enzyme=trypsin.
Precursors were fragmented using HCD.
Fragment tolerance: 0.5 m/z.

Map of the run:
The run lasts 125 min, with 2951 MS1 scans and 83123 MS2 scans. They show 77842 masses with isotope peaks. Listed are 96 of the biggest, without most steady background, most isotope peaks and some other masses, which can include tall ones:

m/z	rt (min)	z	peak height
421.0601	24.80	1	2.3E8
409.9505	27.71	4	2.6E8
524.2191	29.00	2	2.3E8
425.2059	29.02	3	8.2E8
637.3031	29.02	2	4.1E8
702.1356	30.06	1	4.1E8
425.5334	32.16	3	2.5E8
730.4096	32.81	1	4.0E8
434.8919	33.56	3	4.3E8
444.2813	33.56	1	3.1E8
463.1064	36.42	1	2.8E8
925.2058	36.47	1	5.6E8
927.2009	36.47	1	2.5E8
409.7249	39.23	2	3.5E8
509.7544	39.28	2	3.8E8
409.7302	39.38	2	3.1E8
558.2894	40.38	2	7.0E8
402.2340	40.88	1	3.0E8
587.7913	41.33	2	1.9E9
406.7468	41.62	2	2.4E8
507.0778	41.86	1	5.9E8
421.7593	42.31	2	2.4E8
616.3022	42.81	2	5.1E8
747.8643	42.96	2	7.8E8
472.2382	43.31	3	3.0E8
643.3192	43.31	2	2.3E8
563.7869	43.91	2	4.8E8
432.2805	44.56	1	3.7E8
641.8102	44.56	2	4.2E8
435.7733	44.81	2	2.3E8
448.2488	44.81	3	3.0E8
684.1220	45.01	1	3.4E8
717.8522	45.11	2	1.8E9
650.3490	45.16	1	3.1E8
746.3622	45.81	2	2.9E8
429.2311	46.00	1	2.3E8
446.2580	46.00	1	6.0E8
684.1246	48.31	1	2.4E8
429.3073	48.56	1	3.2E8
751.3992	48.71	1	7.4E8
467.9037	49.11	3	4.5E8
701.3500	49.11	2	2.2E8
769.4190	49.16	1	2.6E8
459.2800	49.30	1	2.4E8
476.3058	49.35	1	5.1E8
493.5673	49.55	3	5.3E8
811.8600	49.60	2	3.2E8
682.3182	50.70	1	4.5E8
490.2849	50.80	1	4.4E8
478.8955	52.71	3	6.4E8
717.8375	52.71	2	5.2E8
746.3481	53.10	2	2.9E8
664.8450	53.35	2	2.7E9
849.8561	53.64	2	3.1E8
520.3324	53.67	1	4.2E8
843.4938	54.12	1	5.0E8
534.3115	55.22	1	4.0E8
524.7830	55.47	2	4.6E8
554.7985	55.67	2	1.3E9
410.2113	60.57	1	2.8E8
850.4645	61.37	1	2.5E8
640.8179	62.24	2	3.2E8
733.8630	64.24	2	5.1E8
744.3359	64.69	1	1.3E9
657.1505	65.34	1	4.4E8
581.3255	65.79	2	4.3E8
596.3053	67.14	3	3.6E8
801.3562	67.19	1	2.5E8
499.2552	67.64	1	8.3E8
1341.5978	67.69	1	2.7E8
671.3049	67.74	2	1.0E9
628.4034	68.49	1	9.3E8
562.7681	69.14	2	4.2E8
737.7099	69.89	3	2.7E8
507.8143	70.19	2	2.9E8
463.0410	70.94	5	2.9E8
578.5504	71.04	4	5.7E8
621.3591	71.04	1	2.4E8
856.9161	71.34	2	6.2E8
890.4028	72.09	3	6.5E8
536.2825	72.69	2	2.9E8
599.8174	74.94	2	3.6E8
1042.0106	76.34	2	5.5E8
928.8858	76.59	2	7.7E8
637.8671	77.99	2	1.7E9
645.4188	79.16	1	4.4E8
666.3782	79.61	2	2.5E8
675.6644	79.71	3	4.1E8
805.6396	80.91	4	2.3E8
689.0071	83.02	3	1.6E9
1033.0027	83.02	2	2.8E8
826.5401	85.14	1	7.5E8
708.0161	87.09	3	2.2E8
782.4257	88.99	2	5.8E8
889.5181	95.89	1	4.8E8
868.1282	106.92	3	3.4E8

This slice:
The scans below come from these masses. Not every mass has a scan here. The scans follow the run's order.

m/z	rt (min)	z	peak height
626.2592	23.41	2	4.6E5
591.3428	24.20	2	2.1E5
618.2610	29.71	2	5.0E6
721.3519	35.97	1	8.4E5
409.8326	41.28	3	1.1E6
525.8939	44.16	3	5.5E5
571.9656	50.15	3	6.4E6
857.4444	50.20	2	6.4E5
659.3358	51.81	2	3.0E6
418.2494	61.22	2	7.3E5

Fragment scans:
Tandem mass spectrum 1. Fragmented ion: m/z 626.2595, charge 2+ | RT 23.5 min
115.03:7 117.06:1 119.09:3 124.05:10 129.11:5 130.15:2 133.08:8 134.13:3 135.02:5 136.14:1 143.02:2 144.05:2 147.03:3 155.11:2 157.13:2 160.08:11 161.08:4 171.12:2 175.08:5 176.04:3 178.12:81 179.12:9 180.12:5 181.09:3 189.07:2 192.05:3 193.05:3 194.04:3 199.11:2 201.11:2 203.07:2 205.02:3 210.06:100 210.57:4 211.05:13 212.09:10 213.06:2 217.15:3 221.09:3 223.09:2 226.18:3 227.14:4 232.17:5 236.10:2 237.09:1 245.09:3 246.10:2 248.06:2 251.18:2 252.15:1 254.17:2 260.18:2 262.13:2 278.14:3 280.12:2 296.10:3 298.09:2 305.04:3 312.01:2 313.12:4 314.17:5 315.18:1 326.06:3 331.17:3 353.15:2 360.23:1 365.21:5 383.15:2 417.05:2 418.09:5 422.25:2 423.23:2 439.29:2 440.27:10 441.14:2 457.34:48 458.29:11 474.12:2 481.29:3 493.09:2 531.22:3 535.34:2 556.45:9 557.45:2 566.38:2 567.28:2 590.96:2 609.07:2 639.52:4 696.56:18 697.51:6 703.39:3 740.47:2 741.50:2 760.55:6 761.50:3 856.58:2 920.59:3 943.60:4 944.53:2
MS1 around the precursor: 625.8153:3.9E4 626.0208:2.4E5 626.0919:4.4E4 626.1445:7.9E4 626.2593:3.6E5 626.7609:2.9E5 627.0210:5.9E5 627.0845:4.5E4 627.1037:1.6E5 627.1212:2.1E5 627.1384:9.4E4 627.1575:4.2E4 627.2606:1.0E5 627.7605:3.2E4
Top hit: EDSC(cam)GM(ox)VPQGR
Confidence in the match: secure, 99%
Other candidates: none
Annotated peaks:
y1: 175.08
a2: 217.15
b2-H2O: 227.14
y2: 232.17
b2: 245.09
b3-H2O: 314.17
y4-NH3: 440.27
y4-NH3 13C: 441.14
y4: 457.34
y4 13C: 458.29
b5-H2O: 531.22
y5: 556.45
y5 13C: 557.45
b6: 696.56
b6 13C: 697.51
y6: 703.39
y7: 760.55
y7 13C: 761.50
y8: 920.59

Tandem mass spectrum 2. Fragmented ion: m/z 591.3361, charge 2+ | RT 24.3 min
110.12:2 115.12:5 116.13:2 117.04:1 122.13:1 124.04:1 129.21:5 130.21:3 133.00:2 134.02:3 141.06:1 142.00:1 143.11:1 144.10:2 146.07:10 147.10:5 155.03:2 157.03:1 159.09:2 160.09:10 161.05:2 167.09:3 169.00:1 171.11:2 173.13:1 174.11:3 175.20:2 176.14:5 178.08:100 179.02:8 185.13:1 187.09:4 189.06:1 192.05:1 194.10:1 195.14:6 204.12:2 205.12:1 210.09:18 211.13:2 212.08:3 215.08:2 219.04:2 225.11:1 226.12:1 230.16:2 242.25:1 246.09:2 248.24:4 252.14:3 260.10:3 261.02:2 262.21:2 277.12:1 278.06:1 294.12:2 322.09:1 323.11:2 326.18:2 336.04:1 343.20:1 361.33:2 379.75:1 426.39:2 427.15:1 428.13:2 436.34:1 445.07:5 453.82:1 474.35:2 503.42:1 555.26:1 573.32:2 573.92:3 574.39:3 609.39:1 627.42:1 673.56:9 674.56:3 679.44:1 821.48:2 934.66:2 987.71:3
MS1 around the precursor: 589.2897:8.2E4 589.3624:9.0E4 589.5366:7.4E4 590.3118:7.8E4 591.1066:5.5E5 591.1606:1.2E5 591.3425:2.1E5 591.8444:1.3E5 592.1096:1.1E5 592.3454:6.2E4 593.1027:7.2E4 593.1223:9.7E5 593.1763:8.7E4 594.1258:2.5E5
Top hit: GHGEKVAAALTK
Confidence in the match: probable, 90%
Other candidates: none
Annotated peaks:
immonium H: 110.12
y1-H2O: 129.21
a2: 167.09
b2-NH3: 178.08
b2: 195.14
y2: 248.24
b3: 252.14
y6: 574.39
y7: 673.56
y7 13C: 674.56
y10: 987.71

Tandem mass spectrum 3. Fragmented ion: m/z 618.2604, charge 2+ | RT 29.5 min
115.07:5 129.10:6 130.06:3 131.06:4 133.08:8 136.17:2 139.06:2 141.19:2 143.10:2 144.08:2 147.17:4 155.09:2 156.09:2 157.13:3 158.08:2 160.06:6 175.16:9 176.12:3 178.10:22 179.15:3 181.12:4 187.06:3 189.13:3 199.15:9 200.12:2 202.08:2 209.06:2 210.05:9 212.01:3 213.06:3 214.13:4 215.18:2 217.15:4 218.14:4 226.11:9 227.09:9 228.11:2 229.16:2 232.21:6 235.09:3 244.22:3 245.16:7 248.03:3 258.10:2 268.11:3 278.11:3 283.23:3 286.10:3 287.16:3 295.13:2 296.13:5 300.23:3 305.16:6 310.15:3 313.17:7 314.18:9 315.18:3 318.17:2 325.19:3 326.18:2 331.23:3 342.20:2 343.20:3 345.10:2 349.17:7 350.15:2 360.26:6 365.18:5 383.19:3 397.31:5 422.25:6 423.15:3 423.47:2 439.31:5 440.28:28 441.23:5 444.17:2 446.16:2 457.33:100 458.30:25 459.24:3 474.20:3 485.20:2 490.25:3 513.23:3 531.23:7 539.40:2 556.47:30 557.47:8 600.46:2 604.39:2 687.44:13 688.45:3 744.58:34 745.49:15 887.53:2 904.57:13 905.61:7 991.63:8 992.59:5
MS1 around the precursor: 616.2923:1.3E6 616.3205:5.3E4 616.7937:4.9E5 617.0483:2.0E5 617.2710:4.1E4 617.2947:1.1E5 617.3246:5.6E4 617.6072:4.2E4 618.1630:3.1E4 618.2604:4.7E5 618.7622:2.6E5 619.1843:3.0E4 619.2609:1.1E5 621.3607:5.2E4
Against scan 1, this peptide measures about 16.00 Da lighter. The peaks in common include scan 1's b2, y1, y2, y4 and y5. Shifted by that mass: that scan's y6 to 687.44, y7 to 744.58, y8 to 904.57.
Top hit: EDSC(cam)GMVPQGR
Confidence in the match: secure, 99%
Other candidates: none
Annotated peaks:
y1: 175.16
a2: 217.15
y2: 232.21
b2: 245.16
b3-H2O: 314.18
y3: 360.26
y4-H2O: 439.31
y4-NH3: 440.28
y4-NH3 13C: 441.23
y4: 457.33
y4 13C: 458.30
b4-H2O: 474.20
b5-H2O: 531.23
y5-NH3: 539.40
y5: 556.47
y5 13C: 557.47
y6: 687.44
y6 13C: 688.45
y7: 744.58
y7 13C: 745.49
y8: 904.57
y8 13C: 905.61
y9: 991.63
y9 13C: 992.59

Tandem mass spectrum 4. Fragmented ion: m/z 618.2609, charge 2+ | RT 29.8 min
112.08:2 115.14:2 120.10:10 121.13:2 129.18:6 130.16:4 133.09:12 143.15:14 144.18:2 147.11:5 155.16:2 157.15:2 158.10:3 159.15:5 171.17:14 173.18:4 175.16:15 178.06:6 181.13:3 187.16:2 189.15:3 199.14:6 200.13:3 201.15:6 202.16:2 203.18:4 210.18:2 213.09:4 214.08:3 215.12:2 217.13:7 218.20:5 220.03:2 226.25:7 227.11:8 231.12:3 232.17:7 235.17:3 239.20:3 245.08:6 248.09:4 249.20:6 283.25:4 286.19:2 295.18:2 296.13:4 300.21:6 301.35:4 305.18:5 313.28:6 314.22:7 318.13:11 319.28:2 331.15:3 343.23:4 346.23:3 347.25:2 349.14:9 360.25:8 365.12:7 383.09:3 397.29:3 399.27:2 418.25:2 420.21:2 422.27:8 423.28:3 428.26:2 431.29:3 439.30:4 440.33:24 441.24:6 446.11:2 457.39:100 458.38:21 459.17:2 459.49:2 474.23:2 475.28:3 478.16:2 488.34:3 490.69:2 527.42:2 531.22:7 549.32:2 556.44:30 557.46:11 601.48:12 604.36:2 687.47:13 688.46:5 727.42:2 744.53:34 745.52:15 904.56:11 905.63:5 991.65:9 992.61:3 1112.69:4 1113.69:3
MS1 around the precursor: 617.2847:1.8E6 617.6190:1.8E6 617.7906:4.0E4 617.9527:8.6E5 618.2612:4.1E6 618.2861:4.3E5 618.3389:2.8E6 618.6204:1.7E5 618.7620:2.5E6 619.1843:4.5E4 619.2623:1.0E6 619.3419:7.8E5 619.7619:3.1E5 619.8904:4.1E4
The same precursor as scan 3 and at about the same time. Shared peaks include scan 3's y2, y3, y4, y5, y6, y7, y8 and y9.
Top hit: EDSC(cam)GMVPQGR
Confidence in the match: secure, 99%
Other candidates: none
Annotated peaks:
y1: 175.16
a2: 217.13
b2-H2O: 227.11
y2: 232.17
b3-H2O: 314.22
y3: 360.25
y4-NH3: 440.33
y4-NH3 13C: 441.24
y4: 457.39
y4 13C: 458.38
b4-H2O: 474.23
b5-H2O: 531.22
b5: 549.32
y5: 556.44
y5 13C: 557.46
y6: 687.47
y6 13C: 688.46
y7: 744.53
y7 13C: 745.52
y8: 904.56
y8 13C: 905.63
y9: 991.65
y9 13C: 992.61

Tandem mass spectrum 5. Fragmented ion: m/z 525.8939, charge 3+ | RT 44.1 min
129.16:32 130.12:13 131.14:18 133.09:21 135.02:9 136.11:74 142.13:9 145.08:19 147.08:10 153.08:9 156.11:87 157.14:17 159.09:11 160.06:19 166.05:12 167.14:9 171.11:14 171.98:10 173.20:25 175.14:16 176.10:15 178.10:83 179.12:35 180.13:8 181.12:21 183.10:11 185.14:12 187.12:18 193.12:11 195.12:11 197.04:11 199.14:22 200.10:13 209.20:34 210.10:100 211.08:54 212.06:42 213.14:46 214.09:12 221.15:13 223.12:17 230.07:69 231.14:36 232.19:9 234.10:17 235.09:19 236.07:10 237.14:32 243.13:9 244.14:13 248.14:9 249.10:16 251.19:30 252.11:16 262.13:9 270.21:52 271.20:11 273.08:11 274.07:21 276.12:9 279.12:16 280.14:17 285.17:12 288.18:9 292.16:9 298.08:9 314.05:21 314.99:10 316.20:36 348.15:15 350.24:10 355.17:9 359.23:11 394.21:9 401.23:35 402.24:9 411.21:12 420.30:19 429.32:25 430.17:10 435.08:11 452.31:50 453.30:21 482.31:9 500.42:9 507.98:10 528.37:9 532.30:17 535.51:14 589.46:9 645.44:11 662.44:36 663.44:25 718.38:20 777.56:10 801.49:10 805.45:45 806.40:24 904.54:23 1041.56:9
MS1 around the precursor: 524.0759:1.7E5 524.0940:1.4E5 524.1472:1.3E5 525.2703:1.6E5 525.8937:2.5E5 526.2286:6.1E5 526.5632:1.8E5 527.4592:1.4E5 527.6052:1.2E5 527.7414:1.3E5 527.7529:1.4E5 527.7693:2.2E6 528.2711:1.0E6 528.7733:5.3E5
Top hit: SGVYQHVSGEMMGGH
Confidence in the match: secure, 99%
Other candidates: none
Annotated peaks:
immonium Y: 136.11
b2: 145.08
y1: 156.11
y2-H2O: 195.12
y2: 213.14
b3: 244.14
y3: 270.21
y4: 401.23
y4 13C: 402.24
y5: 532.30
y7: 718.38
y8: 805.45
y8 13C: 806.40
y10: 1041.56

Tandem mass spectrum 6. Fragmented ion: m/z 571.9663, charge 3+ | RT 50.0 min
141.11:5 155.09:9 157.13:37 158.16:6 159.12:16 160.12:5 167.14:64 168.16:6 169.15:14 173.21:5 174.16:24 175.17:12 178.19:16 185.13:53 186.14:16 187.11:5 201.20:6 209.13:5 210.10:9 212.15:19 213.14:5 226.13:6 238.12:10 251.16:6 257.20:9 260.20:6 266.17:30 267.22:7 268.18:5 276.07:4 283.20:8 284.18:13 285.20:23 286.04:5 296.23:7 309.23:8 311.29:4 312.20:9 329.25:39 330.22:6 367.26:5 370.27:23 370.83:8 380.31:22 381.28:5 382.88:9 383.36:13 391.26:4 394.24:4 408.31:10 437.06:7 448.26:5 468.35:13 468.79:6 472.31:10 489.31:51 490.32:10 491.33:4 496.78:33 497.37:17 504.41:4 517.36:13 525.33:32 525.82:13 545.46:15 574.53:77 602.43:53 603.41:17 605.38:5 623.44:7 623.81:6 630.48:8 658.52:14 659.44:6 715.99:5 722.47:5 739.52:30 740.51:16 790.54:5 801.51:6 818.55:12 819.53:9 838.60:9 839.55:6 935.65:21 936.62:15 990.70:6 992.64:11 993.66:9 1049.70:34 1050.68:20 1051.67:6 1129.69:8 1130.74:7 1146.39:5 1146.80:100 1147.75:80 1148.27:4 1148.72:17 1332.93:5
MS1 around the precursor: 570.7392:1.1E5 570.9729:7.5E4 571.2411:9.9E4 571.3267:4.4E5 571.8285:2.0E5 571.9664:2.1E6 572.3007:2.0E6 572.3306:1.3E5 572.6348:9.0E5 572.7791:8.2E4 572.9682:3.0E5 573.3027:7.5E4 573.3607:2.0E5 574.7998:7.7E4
Top hit: VGQPSVPGGPVHLC(cam)PGR
Confidence in the match: secure, 99%
Other candidates: none
Annotated peaks:
b2: 157.13
a3: 257.20
b3: 285.20
y3-H2O: 311.29
y3-NH3: 312.20
y3: 329.25
y6++: 370.27
y11+++: 383.36
y8++: 468.35
y4-NH3: 472.31
y4: 489.31
y4 13C: 490.32
y9++: 496.78
y10++: 525.33
y5: 602.43
y5 13C: 603.41
y12++: 623.44
y6: 739.52
y6 13C: 740.51
y7: 838.60
y7 13C: 839.55
y8: 935.65
y8 13C: 936.62
y9: 992.64
y10: 1049.70
y10 13C: 1050.68
y11-NH3: 1129.69
y11-NH3 13C: 1130.74
y11: 1146.80
y11 13C: 1147.75
y13: 1332.93

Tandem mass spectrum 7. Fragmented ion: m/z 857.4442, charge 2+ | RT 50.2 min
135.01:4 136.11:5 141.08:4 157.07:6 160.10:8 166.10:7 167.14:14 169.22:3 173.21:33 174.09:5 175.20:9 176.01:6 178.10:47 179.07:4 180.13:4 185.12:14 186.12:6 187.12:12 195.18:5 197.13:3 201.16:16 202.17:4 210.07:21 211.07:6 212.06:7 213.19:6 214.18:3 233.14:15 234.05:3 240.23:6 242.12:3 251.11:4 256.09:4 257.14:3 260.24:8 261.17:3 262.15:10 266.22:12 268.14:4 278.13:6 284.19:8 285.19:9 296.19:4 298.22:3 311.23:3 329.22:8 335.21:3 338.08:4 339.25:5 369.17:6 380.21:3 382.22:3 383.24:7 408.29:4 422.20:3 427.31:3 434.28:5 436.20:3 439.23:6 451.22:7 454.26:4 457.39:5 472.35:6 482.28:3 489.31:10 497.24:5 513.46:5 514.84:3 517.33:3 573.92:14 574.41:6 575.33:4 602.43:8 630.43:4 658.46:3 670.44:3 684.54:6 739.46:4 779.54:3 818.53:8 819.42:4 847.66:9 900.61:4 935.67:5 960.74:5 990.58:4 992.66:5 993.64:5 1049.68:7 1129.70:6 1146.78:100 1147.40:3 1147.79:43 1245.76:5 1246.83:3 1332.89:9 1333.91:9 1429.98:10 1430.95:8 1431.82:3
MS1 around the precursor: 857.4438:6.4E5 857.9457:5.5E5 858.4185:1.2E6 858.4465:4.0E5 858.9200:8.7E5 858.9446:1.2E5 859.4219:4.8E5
The same neutral mass as scan 6, in a different charge state and at about the same time. Shared peaks include that scan's y4, y5, y6, y8, y9, y10, y11 and y13.
Top hit: VGQPSVPGGPVHLC(cam)PGR
Confidence in the match: secure, 99%
Other candidates: none
Annotated peaks:
y1: 175.20
b3-NH3: 268.14
b3: 285.19
y3-H2O: 311.23
y3: 329.22
b4: 382.22
b5-H2O: 451.22
y4-NH3: 472.35
y4: 489.31
y11++: 573.92
y5: 602.43
y6: 739.46
b9: 779.54
y8: 935.67
y9: 992.66
y10: 1049.68
y11-NH3: 1129.70
y11: 1146.78
y12: 1245.76
y12 13C: 1246.83
y13: 1332.89
y13 13C: 1333.91
y14: 1429.98
y14 13C: 1430.95

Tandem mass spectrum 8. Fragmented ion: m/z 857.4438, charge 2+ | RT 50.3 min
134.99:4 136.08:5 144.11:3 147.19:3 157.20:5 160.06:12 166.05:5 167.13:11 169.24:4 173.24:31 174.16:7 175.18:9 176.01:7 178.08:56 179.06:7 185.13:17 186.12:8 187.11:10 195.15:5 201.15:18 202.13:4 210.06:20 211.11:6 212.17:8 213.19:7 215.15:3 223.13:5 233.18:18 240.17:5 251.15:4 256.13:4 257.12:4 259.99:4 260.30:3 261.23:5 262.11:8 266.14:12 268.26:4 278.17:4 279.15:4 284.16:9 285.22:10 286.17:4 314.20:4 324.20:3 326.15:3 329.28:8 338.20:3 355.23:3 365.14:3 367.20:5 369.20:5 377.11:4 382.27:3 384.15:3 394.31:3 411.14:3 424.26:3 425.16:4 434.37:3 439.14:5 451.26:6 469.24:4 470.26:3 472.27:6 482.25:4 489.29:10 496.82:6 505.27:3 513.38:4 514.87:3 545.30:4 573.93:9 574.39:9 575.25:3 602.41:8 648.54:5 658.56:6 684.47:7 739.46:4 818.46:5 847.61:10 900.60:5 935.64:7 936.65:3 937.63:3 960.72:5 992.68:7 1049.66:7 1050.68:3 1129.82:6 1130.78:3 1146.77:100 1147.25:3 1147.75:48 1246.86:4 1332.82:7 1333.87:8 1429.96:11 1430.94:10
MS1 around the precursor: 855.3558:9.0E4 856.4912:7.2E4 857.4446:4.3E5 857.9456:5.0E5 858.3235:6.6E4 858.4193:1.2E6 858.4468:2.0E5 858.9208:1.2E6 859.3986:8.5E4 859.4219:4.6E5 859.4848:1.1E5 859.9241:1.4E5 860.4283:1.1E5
Same precursor as scan 7 and at about the same time. The peaks in common include that scan's y6, y8, y9, y10, y11, y11++, y13 and y14.
Top hit: VGQPSVPGGPVHLC(cam)PGR
Confidence in the match: secure, 99%
Other candidates: none
Annotated peaks:
y1: 175.18
y2-NH3: 215.15
b3-NH3: 268.26
b3: 285.22
y3: 329.28
b4: 382.27
b5-H2O: 451.26
b5: 469.24
y4-NH3: 472.27
y4: 489.29
y9++: 496.82
y11++: 573.93
y5: 602.41
b7-NH3: 648.54
y6: 739.46
y8: 935.64
y8 13C: 936.65
y9: 992.68
y10: 1049.66
y10 13C: 1050.68
y11: 1146.77
y13: 1332.82
y14: 1429.96
y14 13C: 1430.94

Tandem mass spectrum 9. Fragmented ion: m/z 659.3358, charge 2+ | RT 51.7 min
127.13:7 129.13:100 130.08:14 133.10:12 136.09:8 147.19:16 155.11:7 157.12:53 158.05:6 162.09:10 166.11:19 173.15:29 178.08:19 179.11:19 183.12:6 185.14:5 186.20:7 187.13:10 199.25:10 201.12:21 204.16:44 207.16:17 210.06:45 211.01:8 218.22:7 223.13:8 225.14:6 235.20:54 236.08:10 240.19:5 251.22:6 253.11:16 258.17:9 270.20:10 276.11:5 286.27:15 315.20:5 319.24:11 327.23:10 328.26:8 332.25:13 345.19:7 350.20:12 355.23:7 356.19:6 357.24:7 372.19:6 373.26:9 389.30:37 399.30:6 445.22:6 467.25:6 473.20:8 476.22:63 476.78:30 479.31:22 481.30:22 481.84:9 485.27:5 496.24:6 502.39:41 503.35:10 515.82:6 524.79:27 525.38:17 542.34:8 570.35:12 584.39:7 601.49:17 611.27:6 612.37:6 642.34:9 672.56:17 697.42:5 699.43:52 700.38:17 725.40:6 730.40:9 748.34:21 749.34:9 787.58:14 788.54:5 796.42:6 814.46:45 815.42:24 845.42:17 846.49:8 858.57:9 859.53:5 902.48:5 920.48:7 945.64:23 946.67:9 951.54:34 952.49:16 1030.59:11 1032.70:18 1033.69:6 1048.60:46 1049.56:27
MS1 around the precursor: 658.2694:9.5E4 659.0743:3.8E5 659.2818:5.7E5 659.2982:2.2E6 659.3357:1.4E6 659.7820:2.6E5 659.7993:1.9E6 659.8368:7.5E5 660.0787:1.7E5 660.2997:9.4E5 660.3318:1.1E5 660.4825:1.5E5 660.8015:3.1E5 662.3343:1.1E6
Top hit: GDLSSADAVLGNAK
Confidence in the match: secure, 99%
Other candidates: none
Annotated peaks:
y1-H2O: 129.13
y1: 147.19
b2-H2O: 155.11
b2: 173.15
y2-NH3: 201.12
y2: 218.22
a3: 258.17
b3: 286.27
y3-NH3: 315.20
y3: 332.25
a4: 345.19
b4-H2O: 355.23
y4-NH3: 372.19
b4: 373.26
y4: 389.30
y5-NH3: 485.27
y5: 502.39
y6-NH3: 584.39
y6: 601.49
y7: 672.56
b8-H2O: 699.43
b8-H2O 13C: 700.38
y8: 787.58
y9: 858.57
y9 13C: 859.53
y10: 945.64
y10 13C: 946.67
y11: 1032.70
y11 13C: 1033.69

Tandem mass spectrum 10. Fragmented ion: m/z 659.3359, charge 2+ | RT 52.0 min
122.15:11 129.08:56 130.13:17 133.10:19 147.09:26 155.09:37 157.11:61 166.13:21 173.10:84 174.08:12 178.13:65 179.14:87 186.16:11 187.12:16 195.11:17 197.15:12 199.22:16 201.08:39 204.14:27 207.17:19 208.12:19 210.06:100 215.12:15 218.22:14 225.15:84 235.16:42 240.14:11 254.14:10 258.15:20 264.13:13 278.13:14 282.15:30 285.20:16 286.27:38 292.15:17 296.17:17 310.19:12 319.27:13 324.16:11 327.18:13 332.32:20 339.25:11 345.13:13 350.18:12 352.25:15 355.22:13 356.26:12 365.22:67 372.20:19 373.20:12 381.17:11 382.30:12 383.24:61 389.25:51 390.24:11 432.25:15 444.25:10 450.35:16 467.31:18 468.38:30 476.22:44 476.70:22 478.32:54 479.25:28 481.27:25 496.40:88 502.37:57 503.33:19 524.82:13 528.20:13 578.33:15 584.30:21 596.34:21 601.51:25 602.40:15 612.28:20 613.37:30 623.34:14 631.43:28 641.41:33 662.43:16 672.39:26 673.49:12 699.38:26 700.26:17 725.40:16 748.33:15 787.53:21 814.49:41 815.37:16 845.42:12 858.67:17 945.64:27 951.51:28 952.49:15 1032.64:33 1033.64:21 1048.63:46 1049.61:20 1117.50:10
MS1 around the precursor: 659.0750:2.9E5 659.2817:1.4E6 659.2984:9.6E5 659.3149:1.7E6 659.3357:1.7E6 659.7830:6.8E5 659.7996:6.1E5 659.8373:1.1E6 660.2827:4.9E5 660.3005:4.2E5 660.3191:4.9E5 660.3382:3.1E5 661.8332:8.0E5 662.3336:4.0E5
Same precursor as scan 9 and at about the same time. The peaks in common include scan 9's y4, y5, y6, y7, y8, y9, y10 and y11.
Top hit: GDLSSADAVLGNAK
Confidence in the match: secure, 99%
Other candidates: none
Annotated peaks:
y1-H2O: 129.08
y1: 147.09
b2-H2O: 155.09
b2: 173.10
y2: 218.22
a3: 258.15
b3: 286.27
y3: 332.32
b4-H2O: 355.22
y4-NH3: 372.20
b4: 373.20
y4: 389.25
y4 13C: 390.24
a5: 432.25
y5: 502.37
y6: 601.51
y7: 672.39
y7 13C: 673.49
b8-H2O: 699.38
y8: 787.53
y9: 858.67
y10: 945.64
y11: 1032.64
y11 13C: 1033.64

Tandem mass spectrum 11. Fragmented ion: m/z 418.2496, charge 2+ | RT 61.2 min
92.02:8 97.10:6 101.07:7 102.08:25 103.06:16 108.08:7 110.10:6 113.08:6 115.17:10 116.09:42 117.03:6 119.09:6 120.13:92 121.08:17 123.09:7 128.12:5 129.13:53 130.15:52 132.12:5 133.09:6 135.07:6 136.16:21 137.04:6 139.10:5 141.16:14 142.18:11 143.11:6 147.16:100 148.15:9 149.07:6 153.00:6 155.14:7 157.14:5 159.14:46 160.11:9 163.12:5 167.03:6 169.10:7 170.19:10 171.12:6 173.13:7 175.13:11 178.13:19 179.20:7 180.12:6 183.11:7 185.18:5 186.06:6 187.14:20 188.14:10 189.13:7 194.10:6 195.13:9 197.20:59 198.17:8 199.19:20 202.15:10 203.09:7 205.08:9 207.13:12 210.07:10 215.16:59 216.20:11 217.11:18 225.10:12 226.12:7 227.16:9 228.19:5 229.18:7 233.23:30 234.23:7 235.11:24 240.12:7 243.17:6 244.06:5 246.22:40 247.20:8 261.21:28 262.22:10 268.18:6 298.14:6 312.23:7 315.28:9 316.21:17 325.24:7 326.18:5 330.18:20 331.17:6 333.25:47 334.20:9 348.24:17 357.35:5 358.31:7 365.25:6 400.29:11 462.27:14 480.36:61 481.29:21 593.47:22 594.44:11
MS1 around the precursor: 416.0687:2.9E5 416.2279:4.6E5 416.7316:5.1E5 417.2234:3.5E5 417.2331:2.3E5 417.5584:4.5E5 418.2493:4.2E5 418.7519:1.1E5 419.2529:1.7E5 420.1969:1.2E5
Top hit: ELIFSVK
Confidence in the match: secure, 99%
Other candidates: none
Annotated peaks:
a1: 102.08
immonium F: 120.13
y1-H2O: 129.13
y1: 147.16
a2: 215.16
b2-H2O: 225.10
y2-NH3: 229.18
b2: 243.17
y2: 246.22
y3-H2O: 315.28
y3-NH3: 316.21
y3: 333.25
y4-H2O: 462.27
y4: 480.36
y4 13C: 481.29
y5: 593.47
y5 13C: 594.44

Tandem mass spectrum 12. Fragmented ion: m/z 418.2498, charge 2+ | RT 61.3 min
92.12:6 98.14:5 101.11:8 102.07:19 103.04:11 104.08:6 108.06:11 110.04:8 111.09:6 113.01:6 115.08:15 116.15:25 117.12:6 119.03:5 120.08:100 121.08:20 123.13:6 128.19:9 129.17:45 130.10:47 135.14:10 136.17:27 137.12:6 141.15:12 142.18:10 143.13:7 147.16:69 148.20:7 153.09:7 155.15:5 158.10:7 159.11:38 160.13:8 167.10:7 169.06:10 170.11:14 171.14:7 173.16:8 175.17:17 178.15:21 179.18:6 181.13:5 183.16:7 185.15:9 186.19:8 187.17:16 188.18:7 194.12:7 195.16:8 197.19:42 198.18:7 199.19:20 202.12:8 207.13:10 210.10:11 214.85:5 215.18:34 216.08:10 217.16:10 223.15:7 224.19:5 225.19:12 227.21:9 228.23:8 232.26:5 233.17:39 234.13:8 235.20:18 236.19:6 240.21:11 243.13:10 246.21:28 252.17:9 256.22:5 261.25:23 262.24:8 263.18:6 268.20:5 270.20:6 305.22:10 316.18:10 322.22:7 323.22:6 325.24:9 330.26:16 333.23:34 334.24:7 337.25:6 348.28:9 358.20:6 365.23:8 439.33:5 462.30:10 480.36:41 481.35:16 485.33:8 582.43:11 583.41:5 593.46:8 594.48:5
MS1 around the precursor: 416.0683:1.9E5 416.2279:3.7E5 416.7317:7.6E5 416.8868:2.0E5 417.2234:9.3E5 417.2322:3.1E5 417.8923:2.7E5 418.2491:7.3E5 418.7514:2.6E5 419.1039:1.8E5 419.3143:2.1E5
The same precursor as scan 11 and at about the same time. Recurring here: that scan's b2, y1, y2, y3, y4 and y5.
Top hit: ELIFSVK
Confidence in the match: secure, 98%
Other candidates: none
Annotated peaks:
a1: 102.07
immonium F: 120.08
y1-H2O: 129.17
y1: 147.16
a2: 215.18
b2-H2O: 225.19
b2: 243.13
y2: 246.21
y3-NH3: 316.18
y3: 333.23
y4: 480.36
y4 13C: 481.35
b4-H2O: 485.33
y5: 593.46

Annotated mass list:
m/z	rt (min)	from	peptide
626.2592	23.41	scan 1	EDSC(cam)GM(ox)VPQGR
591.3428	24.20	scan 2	GHGEKVAAALTK
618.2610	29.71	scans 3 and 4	EDSC(cam)GMVPQGR
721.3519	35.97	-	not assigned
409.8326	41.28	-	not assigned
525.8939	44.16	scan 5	SGVYQHVSGEMMGGH
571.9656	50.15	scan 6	VGQPSVPGGPVHLC(cam)PGR
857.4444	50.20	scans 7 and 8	VGQPSVPGGPVHLC(cam)PGR
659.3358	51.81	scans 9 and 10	GDLSSADAVLGNAK
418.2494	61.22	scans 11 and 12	ELIFSVK